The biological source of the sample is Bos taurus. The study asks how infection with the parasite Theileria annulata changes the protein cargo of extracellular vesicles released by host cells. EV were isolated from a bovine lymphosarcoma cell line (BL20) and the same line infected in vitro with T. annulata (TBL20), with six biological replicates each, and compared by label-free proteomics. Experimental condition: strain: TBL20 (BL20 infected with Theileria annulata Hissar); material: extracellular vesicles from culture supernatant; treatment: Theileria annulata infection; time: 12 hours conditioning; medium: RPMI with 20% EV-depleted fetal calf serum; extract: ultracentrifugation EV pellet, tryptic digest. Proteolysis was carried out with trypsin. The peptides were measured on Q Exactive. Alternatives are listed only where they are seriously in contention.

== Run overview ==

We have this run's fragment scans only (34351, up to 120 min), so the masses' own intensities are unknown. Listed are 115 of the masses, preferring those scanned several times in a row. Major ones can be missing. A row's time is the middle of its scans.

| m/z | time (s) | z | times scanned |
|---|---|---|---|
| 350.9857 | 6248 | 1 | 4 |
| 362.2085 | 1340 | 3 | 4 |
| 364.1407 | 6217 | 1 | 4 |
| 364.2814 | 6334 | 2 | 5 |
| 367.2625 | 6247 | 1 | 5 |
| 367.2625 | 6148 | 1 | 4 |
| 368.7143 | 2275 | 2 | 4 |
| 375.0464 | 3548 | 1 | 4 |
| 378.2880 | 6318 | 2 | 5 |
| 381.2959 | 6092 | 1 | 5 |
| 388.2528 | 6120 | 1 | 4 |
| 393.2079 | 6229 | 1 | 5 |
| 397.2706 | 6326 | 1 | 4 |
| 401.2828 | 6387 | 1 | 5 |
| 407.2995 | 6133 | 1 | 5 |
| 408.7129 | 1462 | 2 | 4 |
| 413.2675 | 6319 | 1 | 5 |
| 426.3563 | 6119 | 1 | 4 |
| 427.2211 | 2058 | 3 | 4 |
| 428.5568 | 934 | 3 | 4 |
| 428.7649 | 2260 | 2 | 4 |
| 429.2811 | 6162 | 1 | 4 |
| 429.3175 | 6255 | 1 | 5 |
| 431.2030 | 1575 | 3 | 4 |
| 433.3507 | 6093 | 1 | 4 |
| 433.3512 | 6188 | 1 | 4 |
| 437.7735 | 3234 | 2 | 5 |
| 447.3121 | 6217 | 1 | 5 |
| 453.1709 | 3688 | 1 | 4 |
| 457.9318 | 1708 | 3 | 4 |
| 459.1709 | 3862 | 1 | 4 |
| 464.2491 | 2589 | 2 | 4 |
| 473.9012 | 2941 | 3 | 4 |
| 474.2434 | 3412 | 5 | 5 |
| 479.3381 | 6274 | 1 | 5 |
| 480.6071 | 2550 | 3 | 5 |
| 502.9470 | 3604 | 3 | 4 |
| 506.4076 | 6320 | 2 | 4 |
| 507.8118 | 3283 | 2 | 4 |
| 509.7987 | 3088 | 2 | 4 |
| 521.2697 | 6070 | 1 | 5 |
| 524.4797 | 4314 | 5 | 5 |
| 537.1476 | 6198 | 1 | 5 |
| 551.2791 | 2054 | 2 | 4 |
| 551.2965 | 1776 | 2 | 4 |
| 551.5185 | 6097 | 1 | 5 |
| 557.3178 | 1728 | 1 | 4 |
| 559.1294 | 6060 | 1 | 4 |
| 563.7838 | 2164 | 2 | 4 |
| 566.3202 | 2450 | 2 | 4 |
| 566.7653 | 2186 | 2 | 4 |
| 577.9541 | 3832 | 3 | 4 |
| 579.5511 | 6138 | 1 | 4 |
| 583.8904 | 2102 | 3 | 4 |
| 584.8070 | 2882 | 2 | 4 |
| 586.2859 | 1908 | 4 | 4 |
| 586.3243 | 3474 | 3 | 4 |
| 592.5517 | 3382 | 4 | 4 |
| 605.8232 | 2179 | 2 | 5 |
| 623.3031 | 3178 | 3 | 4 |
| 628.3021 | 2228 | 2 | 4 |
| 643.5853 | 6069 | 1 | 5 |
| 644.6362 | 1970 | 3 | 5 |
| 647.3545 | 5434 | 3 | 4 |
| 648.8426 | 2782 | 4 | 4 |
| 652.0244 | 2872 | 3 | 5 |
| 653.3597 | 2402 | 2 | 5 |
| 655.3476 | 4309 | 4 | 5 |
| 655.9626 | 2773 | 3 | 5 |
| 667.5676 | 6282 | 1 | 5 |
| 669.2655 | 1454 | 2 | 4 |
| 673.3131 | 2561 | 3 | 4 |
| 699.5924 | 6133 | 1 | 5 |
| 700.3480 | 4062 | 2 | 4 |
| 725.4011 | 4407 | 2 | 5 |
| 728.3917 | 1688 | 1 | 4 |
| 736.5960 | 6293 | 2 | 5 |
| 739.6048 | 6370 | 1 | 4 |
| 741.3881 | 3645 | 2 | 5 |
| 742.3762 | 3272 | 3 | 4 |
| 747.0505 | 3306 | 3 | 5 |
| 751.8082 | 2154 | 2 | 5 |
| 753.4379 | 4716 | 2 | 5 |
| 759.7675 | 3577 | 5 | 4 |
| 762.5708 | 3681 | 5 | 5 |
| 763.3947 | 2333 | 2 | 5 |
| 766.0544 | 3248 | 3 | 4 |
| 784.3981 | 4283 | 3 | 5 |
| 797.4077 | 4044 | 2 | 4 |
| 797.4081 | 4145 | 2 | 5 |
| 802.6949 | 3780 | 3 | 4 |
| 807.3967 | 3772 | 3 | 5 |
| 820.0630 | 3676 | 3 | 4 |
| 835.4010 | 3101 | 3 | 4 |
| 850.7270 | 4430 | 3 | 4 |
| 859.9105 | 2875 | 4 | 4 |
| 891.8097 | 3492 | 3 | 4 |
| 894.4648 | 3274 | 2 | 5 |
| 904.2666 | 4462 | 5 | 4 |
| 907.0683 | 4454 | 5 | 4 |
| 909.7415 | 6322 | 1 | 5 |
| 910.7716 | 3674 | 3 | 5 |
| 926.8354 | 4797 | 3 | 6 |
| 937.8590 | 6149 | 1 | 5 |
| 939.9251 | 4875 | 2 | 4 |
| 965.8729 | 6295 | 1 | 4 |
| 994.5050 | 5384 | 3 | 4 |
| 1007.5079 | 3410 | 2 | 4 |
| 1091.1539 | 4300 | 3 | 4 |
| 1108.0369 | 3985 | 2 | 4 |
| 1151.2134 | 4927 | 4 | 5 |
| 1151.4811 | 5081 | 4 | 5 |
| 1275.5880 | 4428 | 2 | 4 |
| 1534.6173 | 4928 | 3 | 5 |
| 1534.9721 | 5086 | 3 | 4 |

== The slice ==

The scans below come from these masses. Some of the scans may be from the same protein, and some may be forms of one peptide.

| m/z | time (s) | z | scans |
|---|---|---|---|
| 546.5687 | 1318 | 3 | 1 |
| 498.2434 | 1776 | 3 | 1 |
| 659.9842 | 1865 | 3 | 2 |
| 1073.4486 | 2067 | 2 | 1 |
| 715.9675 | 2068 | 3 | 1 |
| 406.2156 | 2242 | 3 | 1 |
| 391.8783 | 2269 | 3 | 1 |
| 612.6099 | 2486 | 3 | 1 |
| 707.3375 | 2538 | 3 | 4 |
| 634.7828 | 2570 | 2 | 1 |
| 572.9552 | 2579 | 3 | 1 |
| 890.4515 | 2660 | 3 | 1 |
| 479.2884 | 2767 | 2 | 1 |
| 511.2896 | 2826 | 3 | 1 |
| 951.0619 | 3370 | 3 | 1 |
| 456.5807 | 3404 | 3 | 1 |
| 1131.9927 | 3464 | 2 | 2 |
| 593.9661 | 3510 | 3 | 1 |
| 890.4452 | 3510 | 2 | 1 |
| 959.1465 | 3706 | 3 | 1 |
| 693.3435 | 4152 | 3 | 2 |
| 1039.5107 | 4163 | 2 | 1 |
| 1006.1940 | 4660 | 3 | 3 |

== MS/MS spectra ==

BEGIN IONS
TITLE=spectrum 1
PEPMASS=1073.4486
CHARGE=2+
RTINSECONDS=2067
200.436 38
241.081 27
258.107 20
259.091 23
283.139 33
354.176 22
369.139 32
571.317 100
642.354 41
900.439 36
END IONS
Ions assigned:
571.317 → y6
642.354 → y7 +A
900.439 → y9 +EE
259.091 → b2 +EE
241.081 → b2-H2O
369.139 → b3-H2O
258.107 → int EQ
283.139 → int PGQ
354.176 → int APGQ
Matches:
1. EEQEEDEEEVEEAPGQAAK [about even, 60%]
2. something else [about even, 40%]
Source protein: Protein 4.1 (EPB41L2, A0A3Q1LWK1), if the peptide is right

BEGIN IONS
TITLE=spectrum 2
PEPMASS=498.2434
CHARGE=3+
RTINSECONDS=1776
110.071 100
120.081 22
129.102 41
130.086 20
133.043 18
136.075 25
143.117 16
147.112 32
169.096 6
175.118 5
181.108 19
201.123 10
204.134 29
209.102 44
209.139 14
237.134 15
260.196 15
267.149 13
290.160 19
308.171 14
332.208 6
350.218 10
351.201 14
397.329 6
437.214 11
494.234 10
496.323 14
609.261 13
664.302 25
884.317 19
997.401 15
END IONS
Ions assigned:
147.112 → y1 +K
260.196 → y2 +L
496.323 → y4 +HV
209.102 → b2 +HA
308.171 → b3 +V
437.214 → b4 +E
494.234 → b5 +G
609.261 → b6 +D
884.317 → b8 +C[Carbamidomethyl]D
997.401 → b9 +I
129.102 → y1-H2O
130.086 → y1-NH3
290.160 → b3-H2O
181.108 → a2
209.139 → int HV-CO
237.134 → int HV
350.218 → int IHV
110.071 → Imm-H
133.043 → Imm-C(cam)
Matches:
1. HAVEGDC[Carbamidomethyl]DIHVLK [almost certain, 99%]
Source protein: Alpha-2-HS-glycoprotein (AHSG, P12763)

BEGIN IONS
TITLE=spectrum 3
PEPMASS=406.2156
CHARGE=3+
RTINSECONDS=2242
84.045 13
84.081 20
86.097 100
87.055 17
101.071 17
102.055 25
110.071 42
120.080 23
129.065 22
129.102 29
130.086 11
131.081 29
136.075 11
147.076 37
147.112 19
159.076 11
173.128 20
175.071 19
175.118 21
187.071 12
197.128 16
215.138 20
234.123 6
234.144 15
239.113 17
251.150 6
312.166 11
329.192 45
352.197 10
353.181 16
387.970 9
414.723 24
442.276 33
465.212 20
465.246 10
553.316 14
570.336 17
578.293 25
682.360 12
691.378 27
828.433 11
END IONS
Ions assigned:
147.112 → y1 +K
234.144 → y2 +S
465.212 → y4 +C[Carbamidomethyl]A
578.293 → y5 +L
691.378 → y6 +L
828.433 → y7 +H
414.723 → y7++
465.246 → y8++ +T
175.071 → b2 +SS
129.102 → y1-H2O
130.086 → y1-NH3
147.076 → a2
131.081 → int AS-CO
159.076 → int AS
197.128 → int IT-H2O
215.138 → int IT
239.113 → int TH
251.150 → int HL
352.197 → int ITH
84.081 → Imm-K-NH3
86.097 → Imm-L/I
110.071 → Imm-H
Matches:
1. SSITHLLC[Carbamidomethyl]ASK [almost certain, 99%]
Source protein: Sodium-coupled neutral amino acid symporter 2 (SLC38A2, A2VE31)

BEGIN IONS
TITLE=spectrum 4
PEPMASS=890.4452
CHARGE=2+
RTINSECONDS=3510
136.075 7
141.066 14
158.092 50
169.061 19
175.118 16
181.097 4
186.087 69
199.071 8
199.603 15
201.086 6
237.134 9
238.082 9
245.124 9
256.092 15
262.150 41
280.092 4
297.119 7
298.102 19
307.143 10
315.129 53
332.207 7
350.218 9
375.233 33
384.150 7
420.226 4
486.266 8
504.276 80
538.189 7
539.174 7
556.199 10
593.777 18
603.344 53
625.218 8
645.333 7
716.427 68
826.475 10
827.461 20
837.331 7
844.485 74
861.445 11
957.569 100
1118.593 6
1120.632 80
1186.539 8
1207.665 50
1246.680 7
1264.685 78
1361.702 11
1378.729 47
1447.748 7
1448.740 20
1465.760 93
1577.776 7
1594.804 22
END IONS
Ions assigned:
175.118 → y1 +R
262.150 → y2 +S
375.233 → y3 +I
504.276 → y4 +E
603.344 → y5 +V
716.427 → y6 +L
844.485 → y7 +Q
957.569 → y8 +L
1120.632 → y9 +Y
1207.665 → y10 +S
1264.685 → y11 +G
1378.729 → y12 +N
1465.760 → y13 +S
1594.804 → y14 +E
186.087 → b2 +NA
315.129 → b3 +E
245.124 → y2-NH3
486.266 → y4-H2O
826.475 → y7-H2O
827.461 → y7-NH3
1246.680 → y11-H2O
1361.702 → y12-NH3
1447.748 → y13-H2O
1448.740 → y13-NH3
1577.776 → y14-NH3
169.061 → b2-NH3
297.119 → b3-H2O
298.102 → b3-NH3
384.150 → b4-H2O
556.199 → b6-NH3
158.092 → a2
201.086 → int AE
136.075 → Imm-Y
Matches:
1. NAESNGSYLQLVEISR [almost certain, 99%]
Source protein: Alpha-2-HS-glycoprotein (AHSG, P12763)

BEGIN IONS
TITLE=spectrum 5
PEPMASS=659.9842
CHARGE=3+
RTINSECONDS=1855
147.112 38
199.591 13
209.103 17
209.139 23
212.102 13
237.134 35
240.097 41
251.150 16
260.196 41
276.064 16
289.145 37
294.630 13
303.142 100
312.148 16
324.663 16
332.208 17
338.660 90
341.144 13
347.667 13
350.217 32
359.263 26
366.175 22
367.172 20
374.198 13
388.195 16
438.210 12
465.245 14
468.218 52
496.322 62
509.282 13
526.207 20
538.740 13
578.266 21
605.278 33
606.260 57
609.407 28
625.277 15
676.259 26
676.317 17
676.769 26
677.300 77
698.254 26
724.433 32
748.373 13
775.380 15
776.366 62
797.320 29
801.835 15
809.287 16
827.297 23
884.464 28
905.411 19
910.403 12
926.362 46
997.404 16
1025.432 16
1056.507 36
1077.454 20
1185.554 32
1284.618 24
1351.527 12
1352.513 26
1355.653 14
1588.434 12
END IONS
Compared with scan 2, this peptide measures about 485.22 Da heavier. The peaks in common include that scan's y1, y2 and y4.
Ions assigned:
147.112 → y1 +K
260.196 → y2 +L
359.263 → y3 +V
496.322 → y4 +H
609.407 → y5 +I
724.433 → y6 +D
884.464 → y7 +C[Carbamidomethyl]
1056.507 → y9 +GD
1185.554 → y10 +E
1284.618 → y11 +V
1355.653 → y12 +A
312.148 → b5++
347.667 → b6++ +A
240.097 → b2-NH3
341.144 → b3-NH3
468.218 → b4-H2O
605.278 → b5-H2O
606.260 → b5-NH3
303.142 → b5-H2O++
676.317 → b6-H2O
677.300 → b6-NH3
338.660 → b6-H2O++
775.380 → b7-H2O
776.366 → b7-NH3
388.195 → b7-H2O++
905.411 → b8-NH3
1077.454 → b10-NH3
538.740 → b10-H2O++
1351.527 → b12-H2O
1352.513 → b12-NH3
801.835 → b14-NH3++
209.103 → int HA
209.139 → int HV-CO
237.134 → int HV
251.150 → int IH
276.064 → int DC[Carbamidomethyl]
350.217 → int IHV
366.175 → int DIH
367.172 → int TQH
438.210 → int TQHA
465.245 → int DIHV
526.207 → int C[Carbamidomethyl]DIH
Matches:
1. QQTQHAVEGDC[Carbamidomethyl]DIHVLK [almost certain, 99%]
Source protein: Alpha-2-HS-glycoprotein (AHSG, P12763)

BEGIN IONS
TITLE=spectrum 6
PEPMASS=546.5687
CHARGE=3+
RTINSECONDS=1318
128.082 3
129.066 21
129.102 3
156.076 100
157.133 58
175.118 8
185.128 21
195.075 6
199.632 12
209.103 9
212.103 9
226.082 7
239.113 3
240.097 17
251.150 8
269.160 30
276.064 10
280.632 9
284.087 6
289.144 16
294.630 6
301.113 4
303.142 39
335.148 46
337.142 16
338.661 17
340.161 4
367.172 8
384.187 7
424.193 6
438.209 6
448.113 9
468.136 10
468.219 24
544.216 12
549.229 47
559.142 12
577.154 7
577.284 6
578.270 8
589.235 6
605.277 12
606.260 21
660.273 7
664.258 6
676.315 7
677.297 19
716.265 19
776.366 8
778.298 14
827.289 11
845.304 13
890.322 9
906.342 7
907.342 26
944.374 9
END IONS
Compared with scan 5, the neutral mass is about 340.25 Da lighter. Moved by the same mass: that scan's y4 to 156.076 (y1 here), y5 to 269.160 (y2 here), y6 to 384.187 (y3 here), y7 to 544.216 (y4 here), y9 to 716.265 (y6 here).
Ions assigned:
156.076 → y1 +H
269.160 → y2 +I
384.187 → y3 +D
544.216 → y4 +C[Carbamidomethyl]
716.265 → y6 +GD
845.304 → y7 +E
944.374 → y8 +V
251.150 → y2-H2O
827.289 → y7-H2O
239.113 → b2-H2O
240.097 → b2-NH3
340.161 → b3-H2O
468.219 → b4-H2O
605.277 → b5-H2O
606.260 → b5-NH3
303.142 → b5-H2O++
676.315 → b6-H2O
677.297 → b6-NH3
338.661 → b6-H2O++
776.366 → b7-NH3
209.103 → int HA
276.064 → int DC[Carbamidomethyl]
367.172 → int TQH
438.209 → int TQHA
448.113 → int GDC[Carbamidomethyl]D
Matches:
1. QQTQHAVEGDC[Carbamidomethyl]DIH [almost certain, 99%]
Source protein: Alpha-2-HS-glycoprotein (AHSG, P12763)

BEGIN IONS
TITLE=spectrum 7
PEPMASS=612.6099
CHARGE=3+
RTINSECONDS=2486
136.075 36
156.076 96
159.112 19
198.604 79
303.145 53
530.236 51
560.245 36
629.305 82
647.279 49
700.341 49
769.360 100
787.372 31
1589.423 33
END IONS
Ions assigned:
156.076 → y1 +H
303.145 → y2 +F
560.245 → y5 +GEA
647.279 → y6 +S
530.236 → b5
629.305 → b6 +V
700.341 → b7 +A
787.372 → b8 +S
769.360 → b8-H2O
Matches:
1. HTFSGVASVESSSGEAFH [highly likely, 90%]
Source protein: Alpha-2-HS-glycoprotein (AHSG, P12763)

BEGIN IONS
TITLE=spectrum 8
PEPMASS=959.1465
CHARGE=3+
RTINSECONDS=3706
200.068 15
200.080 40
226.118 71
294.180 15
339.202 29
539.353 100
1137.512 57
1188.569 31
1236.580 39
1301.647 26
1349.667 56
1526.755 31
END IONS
Ions assigned:
539.353 → y5
1188.569 → y10
1301.647 → y11 +I
1526.755 → y13 +PQ
1137.512 → b11
1236.580 → b12 +V
1349.667 → b13 +L
226.118 → int PQ
294.180 → int PPV
339.202 → int LPQ
Matches:
1. VNGEVAHVDTDVLPQIIC[Carbamidomethyl]C[Carbamidomethyl]SEPPVVK [about even, 60%]
2. something else [about even, 40%]
Source protein: Protein 4.1 (EPB41L2, A0A3Q1LWK1), if the peptide is right

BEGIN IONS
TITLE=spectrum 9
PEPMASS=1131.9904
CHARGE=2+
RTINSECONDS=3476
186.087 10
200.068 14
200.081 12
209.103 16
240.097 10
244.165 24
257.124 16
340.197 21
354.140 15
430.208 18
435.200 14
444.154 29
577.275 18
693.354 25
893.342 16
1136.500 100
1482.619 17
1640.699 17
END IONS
Ions assigned: none made
Matches: unknown

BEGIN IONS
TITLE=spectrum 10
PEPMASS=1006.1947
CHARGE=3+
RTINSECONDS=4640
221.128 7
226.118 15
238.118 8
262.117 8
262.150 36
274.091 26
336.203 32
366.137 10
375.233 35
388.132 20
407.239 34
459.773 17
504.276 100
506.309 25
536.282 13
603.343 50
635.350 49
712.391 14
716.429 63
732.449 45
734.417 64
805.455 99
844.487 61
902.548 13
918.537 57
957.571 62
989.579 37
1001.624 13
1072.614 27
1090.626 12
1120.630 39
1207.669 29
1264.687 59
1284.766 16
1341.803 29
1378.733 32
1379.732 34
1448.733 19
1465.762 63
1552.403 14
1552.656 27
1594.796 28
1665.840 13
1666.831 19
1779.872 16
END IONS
Compared with scan 4, the neutral mass is about 1236.69 Da heavier. The peaks in common include scan 4's y7, y8, y9, y10, y11, y12, y13 and y14.
Ions assigned:
262.150 → y2 +SR
375.233 → y3 +I
504.276 → y4 +E
603.343 → y5 +V
716.429 → y6 +L
844.487 → y7 +Q
957.571 → y8 +L
1120.630 → y9 +Y
1207.669 → y10 +S
1264.687 → y11 +G
1378.733 → y12 +N
1465.762 → y13 +S
1594.796 → y14 +E
1665.840 → y15 +A
1779.872 → y16 +N
336.203 → b3 +VVH
407.239 → b4 +A
506.309 → b5 +V
635.350 → b6 +E
734.417 → b7 +V
805.455 → b8 +A
918.537 → b9 +L
459.773 → b9++
989.579 → b10 +A
1090.626 → b11 +T
1448.733 → y13-NH3
1072.614 → b11-H2O
262.117 → int FN
1379.732 → y12 isotope
1666.831 → y15 isotope
Matches:
1. VVHAVEVALATFNAESNGSYLQLVEISR [almost certain, 99%]
Source protein: Alpha-2-HS-glycoprotein (AHSG, P12763)

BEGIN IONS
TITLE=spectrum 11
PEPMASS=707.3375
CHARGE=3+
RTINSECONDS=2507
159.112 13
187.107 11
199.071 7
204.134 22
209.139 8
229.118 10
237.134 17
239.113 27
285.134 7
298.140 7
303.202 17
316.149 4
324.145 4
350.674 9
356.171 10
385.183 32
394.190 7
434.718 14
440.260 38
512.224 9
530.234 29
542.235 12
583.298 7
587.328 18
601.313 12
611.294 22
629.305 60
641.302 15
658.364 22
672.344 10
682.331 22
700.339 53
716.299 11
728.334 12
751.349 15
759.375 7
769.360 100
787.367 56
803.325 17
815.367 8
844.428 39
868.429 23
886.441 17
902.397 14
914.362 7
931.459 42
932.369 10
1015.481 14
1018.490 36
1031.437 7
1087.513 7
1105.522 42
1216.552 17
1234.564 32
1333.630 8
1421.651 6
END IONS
Relative to scan 7, this peptide measures about 284.18 Da heavier. Recurring here: that scan's b5, b6, b7 and b8. Shifted by that mass: scan 7's y1 to 440.260 (y4 here), y2 to 587.328 (y5 here), y5 to 844.428 (y8 here), y6 to 931.459 (y9 here).
Ions assigned:
204.134 → y2 +GK
303.202 → y3 +V
440.260 → y4 +H
587.328 → y5 +F
658.364 → y6 +A
844.428 → y8 +GE
931.459 → y9 +S
1018.490 → y10 +S
1105.522 → y11 +S
1234.564 → y12 +E
1333.630 → y13 +V
239.113 → b2 +HT
530.234 → b5 +FSG
629.305 → b6 +V
700.339 → b7 +A
350.674 → b7++
787.367 → b8 +S
394.190 → b8++
886.441 → b9 +V
1015.481 → b10 +E
187.107 → y2-NH3
1087.513 → y11-H2O
1216.552 → y12-H2O
512.224 → b5-H2O
611.294 → b6-H2O
682.331 → b7-H2O
769.360 → b8-H2O
385.183 → b8-H2O++
868.429 → b9-H2O
434.718 → b9-H2O++
672.344 → a7
759.375 → a8
209.139 → int HV-CO
229.118 → int VE
237.134 → int HV
285.134 → int FH
298.140 → int SVE-H2O
316.149 → int SVE
356.171 → int AFH
Matches:
1. HTFSGVASVESSSGEAFHVGK [almost certain, 99%]
Source protein: Alpha-2-HS-glycoprotein (AHSG, P12763)

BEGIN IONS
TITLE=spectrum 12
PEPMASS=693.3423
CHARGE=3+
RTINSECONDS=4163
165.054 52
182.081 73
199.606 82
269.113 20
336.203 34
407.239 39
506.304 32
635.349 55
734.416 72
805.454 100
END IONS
Compared with scan 10, this peptide measures about 938.56 Da lighter. Shared peaks include that scan's b3, b4, b5, b6, b7 and b8. Shifted by that mass: scan 10's y10 to 269.113 (y2 here).
Ions assigned:
182.081 → y1 +Y
269.113 → y2 +S
336.203 → b3 +VVH
407.239 → b4 +A
506.304 → b5 +V
635.349 → b6 +E
734.416 → b7 +V
805.454 → b8 +A
Matches:
1. VVHAVEVALATFNAESNGSY [highly likely, 90%]
Source protein: Alpha-2-HS-glycoprotein (AHSG, P12763)

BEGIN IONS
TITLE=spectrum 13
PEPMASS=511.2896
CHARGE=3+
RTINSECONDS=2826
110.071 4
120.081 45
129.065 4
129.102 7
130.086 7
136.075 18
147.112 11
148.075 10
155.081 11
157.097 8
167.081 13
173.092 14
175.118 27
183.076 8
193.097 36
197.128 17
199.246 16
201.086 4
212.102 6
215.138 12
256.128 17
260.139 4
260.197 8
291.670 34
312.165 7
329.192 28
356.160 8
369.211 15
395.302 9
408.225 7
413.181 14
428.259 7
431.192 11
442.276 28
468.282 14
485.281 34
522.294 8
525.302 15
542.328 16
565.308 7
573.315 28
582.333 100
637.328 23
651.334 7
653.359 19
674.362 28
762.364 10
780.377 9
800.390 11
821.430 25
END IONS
Ions assigned:
175.118 → y1 +R
428.259 → y4 +GPV
485.281 → y5 +G
582.333 → y6 +P
291.670 → y6++
256.128 → b2 +[Carbamidomethyl]-TP
369.211 → b3 +I
468.282 → b4 +V
525.302 → b5 +G
653.359 → b6 +Q
565.308 → y6-NH3
212.102 → int PGG
408.225 → int PGGPV
Matches:
1. [Carbamidomethyl]-TPIVGQPSIPGGPVR [more likely than not, 70%]
2. something else [less likely, 30%]
Source protein: Alpha-2-HS-glycoprotein (AHSG, P12763), if the peptide is right

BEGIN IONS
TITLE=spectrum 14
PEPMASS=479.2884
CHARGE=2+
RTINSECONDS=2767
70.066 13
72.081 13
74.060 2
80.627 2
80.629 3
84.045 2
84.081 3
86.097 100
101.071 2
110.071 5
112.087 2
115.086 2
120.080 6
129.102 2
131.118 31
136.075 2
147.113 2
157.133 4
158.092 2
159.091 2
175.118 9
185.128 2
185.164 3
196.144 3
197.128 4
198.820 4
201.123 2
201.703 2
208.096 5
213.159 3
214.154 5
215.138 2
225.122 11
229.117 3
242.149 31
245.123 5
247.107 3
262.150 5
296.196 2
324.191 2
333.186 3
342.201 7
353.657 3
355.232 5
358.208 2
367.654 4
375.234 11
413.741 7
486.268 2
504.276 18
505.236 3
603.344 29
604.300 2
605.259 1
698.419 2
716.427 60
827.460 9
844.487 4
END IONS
Compared with scan 4, this peptide measures about 822.31 Da lighter. The peaks in common include scan 4's y1, y2, y3, y4, y5, y6 and y7.
Ions assigned:
175.118 → y1 +R
262.150 → y2 +S
375.234 → y3 +I
504.276 → y4 +E
603.344 → y5 +V
716.427 → y6 +L
844.487 → y7 +Q
242.149 → b2 +LQ
355.232 → b3 +L
158.092 → y1-NH3
245.123 → y2-NH3
358.208 → y3-NH3
486.268 → y4-H2O
698.419 → y6-H2O
827.460 → y7-NH3
413.741 → y7-H2O++
225.122 → b2-NH3
214.154 → a2
185.164 → int LV-CO
201.123 → int IS
213.159 → int LV
229.117 → int VE
324.191 → int LVE-H2O
342.201 → int LVE
72.081 → Imm-V
84.045 → Imm-E-H2O
86.097 → Imm-L/I
101.071 → Imm-Q
112.087 → Imm-R-NH3
Matches:
1. LQLVEISR [almost certain, 99%]
Source protein: Alpha-2-HS-glycoprotein (AHSG, P12763)

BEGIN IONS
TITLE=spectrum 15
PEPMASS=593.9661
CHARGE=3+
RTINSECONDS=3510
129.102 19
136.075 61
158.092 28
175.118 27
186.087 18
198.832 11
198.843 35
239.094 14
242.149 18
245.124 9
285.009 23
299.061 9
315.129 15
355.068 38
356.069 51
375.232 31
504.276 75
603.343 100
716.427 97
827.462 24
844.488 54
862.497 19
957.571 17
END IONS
The same neutral mass as scan 4, in a different charge state and at about the same time. Recurring here: scan 4's b3, y1, y3, y4, y5, y6, y7 and y8.
Ions assigned:
175.118 → y1 +R
375.232 → y3 +IS
504.276 → y4 +E
603.343 → y5 +V
716.427 → y6 +L
844.488 → y7 +Q
957.571 → y8 +L
186.087 → b2 +NA
315.129 → b3 +E
245.124 → y2-NH3
827.462 → y7-NH3
158.092 → a2
242.149 → int LQ
136.075 → Imm-Y
Matches:
1. NAESNGSYLQLVEISR [almost certain, 99%]
Source protein: Alpha-2-HS-glycoprotein (AHSG, P12763)

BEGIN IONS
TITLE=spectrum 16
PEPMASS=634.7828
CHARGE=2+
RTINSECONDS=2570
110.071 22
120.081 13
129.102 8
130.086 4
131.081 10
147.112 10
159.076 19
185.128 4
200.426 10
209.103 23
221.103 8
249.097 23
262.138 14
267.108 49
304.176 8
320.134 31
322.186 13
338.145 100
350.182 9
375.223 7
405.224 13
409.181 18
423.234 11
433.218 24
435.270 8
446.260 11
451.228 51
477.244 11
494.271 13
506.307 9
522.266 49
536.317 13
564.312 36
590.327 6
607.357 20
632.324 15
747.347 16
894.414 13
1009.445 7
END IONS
Ions assigned:
147.112 → y1 +K
262.138 → y2 +D
375.223 → y3 +L
446.260 → y4 +A
632.324 → y6 +AD
747.347 → y7 +D
894.414 → y8 +F
1009.445 → y9 +D
159.076 → b2 +TG
129.102 → y1-H2O
130.086 → y1-NH3
131.081 → a2
120.081 → Imm-F
Matches:
1. TGTDFDADALDK [almost certain, 99%]
Source protein: Caspase-8 (CASP8, Q2LGB8)

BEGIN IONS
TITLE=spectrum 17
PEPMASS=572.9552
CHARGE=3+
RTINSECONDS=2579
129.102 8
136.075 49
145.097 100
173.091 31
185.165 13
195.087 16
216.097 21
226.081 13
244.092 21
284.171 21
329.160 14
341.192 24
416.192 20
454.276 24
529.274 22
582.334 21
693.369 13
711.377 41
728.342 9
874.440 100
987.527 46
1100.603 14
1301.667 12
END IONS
Ions assigned:
284.171 → y2 +HK
341.192 → y3 +G
454.276 → y4 +L
582.334 → y5 +Q
711.377 → y6 +E
874.440 → y7 +Y
987.527 → y8 +L
1100.603 → y9 +L
173.091 → b2 +TA
129.102 → y1-H2O
693.369 → y6-H2O
145.097 → a2
195.087 → int GH
216.097 → int NE-CO
226.081 → int NE-H2O
244.092 → int NE
136.075 → Imm-Y
Matches:
1. TANEGGSLLYEQLGHK [almost certain, 99%]
Source protein: Sodium-coupled neutral amino acid symporter 2 (SLC38A2, A2VE31)

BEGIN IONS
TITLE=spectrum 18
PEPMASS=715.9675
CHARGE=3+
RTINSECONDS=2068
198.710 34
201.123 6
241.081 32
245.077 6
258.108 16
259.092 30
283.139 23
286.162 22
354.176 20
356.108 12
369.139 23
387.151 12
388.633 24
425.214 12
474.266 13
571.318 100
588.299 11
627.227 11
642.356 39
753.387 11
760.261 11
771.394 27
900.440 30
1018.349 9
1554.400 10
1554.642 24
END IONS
Ions assigned:
474.266 → y5
571.318 → y6 +P
286.162 → y6++
642.356 → y7 +A
771.394 → y8 +E
900.440 → y9 +E
259.092 → b2 +EE
387.151 → b3 +Q
760.261 → b6 +EED
1018.349 → b8 +EE
201.123 → y2-NH3
753.387 → y8-H2O
241.081 → b2-H2O
369.139 → b3-H2O
627.227 → b5-H2O
245.077 → int ED
258.108 → int EQ
283.139 → int PGQ
354.176 → int APGQ
425.214 → int PGQAA
Matches:
1. EEQEEDEEEVEEAPGQAAK [almost certain, 99%]
Source protein: Protein 4.1 (EPB41L2, A0A3Q1LWK1)

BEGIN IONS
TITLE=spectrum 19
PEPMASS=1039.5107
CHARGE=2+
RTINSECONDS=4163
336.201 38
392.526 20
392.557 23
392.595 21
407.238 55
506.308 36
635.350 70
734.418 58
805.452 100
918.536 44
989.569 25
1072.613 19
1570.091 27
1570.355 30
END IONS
Same neutral mass as scan 12, at another charge and at about the same time. The peaks in common include that scan's b3, b4, b5, b6, b7 and b8.
Ions assigned:
336.201 → b3 +VVH
407.238 → b4 +A
506.308 → b5 +V
635.350 → b6 +E
734.418 → b7 +V
805.452 → b8 +A
918.536 → b9 +L
989.569 → b10 +A
1072.613 → b11-H2O
Matches:
1. VVHAVEVALATFNAESNGSY [highly likely, 90%]
Source protein: Alpha-2-HS-glycoprotein (AHSG, P12763)

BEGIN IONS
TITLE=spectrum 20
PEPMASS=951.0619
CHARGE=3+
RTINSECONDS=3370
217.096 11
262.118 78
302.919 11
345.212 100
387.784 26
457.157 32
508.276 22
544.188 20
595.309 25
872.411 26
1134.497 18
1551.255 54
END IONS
Ions assigned:
345.212 → y3 +PTK
508.276 → y4 +Y
595.309 → y5 +S
872.411 → y7 +NY
1134.497 → y9 +DF
262.118 → b2 +FN
457.157 → int PDED
544.188 → int PDEDS
Matches:
1. FNISPDEDSSSYSSNSDFNYSYPTK [highly likely, 90%]
Source protein: Sodium-coupled neutral amino acid symporter 2 (SLC38A2, A2VE31)

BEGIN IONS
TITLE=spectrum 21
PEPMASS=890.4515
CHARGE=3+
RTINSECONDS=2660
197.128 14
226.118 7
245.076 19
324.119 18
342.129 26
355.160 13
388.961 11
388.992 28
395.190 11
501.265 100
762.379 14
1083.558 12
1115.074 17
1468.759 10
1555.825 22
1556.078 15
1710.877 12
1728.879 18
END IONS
Ions assigned:
501.265 → y4
1083.558 → y10
1468.759 → y15
1115.074 → y23++
245.076 → b2 +ED
342.129 → b3 +P
324.119 → b3-H2O
197.128 → int PV
226.118 → int PQ
355.160 → int PQE
Matches:
1. EDPVPAASPVTHAGASVGPVETVPQEK [about even, 60%]
2. something else [about even, 40%]
Source protein: Protein 4.1 (EPB41L2, A0A3Q1LWK1), if the peptide is right

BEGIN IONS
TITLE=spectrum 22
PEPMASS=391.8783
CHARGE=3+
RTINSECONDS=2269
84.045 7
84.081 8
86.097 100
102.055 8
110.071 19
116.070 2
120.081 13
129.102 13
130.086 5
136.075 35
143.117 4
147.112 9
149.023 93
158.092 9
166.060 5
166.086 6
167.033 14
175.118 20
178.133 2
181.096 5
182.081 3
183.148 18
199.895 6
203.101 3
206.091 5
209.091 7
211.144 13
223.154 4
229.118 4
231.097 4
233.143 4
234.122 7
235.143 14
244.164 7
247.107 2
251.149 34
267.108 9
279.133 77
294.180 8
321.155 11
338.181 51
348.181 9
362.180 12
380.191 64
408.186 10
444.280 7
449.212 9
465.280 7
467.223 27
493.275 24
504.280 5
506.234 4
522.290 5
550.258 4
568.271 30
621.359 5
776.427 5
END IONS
Ions assigned:
175.118 → y1 +R
338.181 → y2 +Y
467.223 → y3 +E
568.271 → y4 +T
251.149 → b2 +LH
380.191 → b3 +E
493.275 → b4 +L
158.092 → y1-NH3
321.155 → y2-NH3
449.212 → y3-H2O
550.258 → y4-H2O
776.427 → y6-H2O
362.180 → b3-H2O
223.154 → a2
465.280 → a4
203.101 → int TE-CO
231.097 → int TE
267.108 → int HE
84.045 → Imm-E-H2O
86.097 → Imm-L/I
102.055 → Imm-E
110.071 → Imm-H
136.075 → Imm-Y
Matches:
1. LHELLTEYR [almost certain, 99%]
Source protein: Phospholipid-transporting ATPase (ATP11C, A0AAA9RSX8)

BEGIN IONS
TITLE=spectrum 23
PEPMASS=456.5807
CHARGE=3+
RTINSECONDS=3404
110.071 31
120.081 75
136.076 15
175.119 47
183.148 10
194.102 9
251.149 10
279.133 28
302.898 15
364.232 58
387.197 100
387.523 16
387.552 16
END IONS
Ions assigned:
175.119 → y1 +R
387.197 → y3 +PD
194.102 → y3++
364.232 → b3 +LLH
251.149 → int LH
110.071 → Imm-H
120.081 → Imm-F
Matches:
1. LLHILEFDPDR [highly likely, 90%]
Source protein: a variant or close relative of Phospholipid-transporting ATPase (ATP11C, A0AAA9RSX8)

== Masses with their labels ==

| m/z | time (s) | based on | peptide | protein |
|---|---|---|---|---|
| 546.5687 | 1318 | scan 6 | QQTQHAVEGDC[Carbamidomethyl]DIH | AHSG |
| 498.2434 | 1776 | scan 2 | HAVEGDC[Carbamidomethyl]DIHVLK | AHSG |
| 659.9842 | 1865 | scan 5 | QQTQHAVEGDC[Carbamidomethyl]DIHVLK | AHSG |
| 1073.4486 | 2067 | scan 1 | EEQEEDEEEVEEAPGQAAK (uncertain) | EPB41L2, if the peptide is right |
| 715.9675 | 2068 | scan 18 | EEQEEDEEEVEEAPGQAAK | EPB41L2 |
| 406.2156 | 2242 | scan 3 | SSITHLLC[Carbamidomethyl]ASK | SLC38A2 |
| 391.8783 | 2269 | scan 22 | LHELLTEYR | ATP11C |
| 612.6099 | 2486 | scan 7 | HTFSGVASVESSSGEAFH | AHSG |
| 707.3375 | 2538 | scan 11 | HTFSGVASVESSSGEAFHVGK | AHSG |
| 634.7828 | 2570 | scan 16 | TGTDFDADALDK | CASP8 |
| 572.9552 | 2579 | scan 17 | TANEGGSLLYEQLGHK | SLC38A2 |
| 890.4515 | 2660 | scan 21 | EDPVPAASPVTHAGASVGPVETVPQEK (uncertain) | EPB41L2, if the peptide is right |
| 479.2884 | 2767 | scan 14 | LQLVEISR | AHSG |
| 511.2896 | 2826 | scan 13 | [Carbamidomethyl]-TPIVGQPSIPGGPVR (uncertain) | AHSG, if the peptide is right |
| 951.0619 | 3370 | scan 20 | FNISPDEDSSSYSSNSDFNYSYPTK | SLC38A2 |
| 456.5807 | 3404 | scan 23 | LLHILEFDPDR | a variant or close relative of ATP11C |
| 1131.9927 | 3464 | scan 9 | unknown | - |
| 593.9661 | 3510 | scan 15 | NAESNGSYLQLVEISR | AHSG |
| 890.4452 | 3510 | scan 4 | NAESNGSYLQLVEISR | AHSG |
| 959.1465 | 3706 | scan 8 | VNGEVAHVDTDVLPQIIC[Carbamidomethyl]C[Carbamidomethyl]SEPPVVK (uncertain) | EPB41L2, if the peptide is right |
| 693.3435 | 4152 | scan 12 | VVHAVEVALATFNAESNGSY | AHSG |
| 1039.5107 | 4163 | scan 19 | VVHAVEVALATFNAESNGSY | AHSG |
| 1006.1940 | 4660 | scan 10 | VVHAVEVALATFNAESNGSYLQLVEISR | AHSG |

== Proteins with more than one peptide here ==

- Scans 2, 4, 5, 6, 7, 10, 11, 12, 14, 15 and 19: 9 peptides of Alpha-2-HS-glycoprotein (AHSG, P12763). These scans cover residues 104-120, 160-187 and 313-333 of its 359 residues. Scan 13 may belong here too.
- Scans 3, 17 and 20: 3 peptides of Sodium-coupled neutral amino acid symporter 2 (SLC38A2, A2VE31). These scans cover residues 9-33, 125-140 and 396-406 of its 506 residues.
- Scans 22 and 23: 2 peptides of Phospholipid-transporting ATPase (ATP11C, A0AAA9RSX8) or of its close relatives.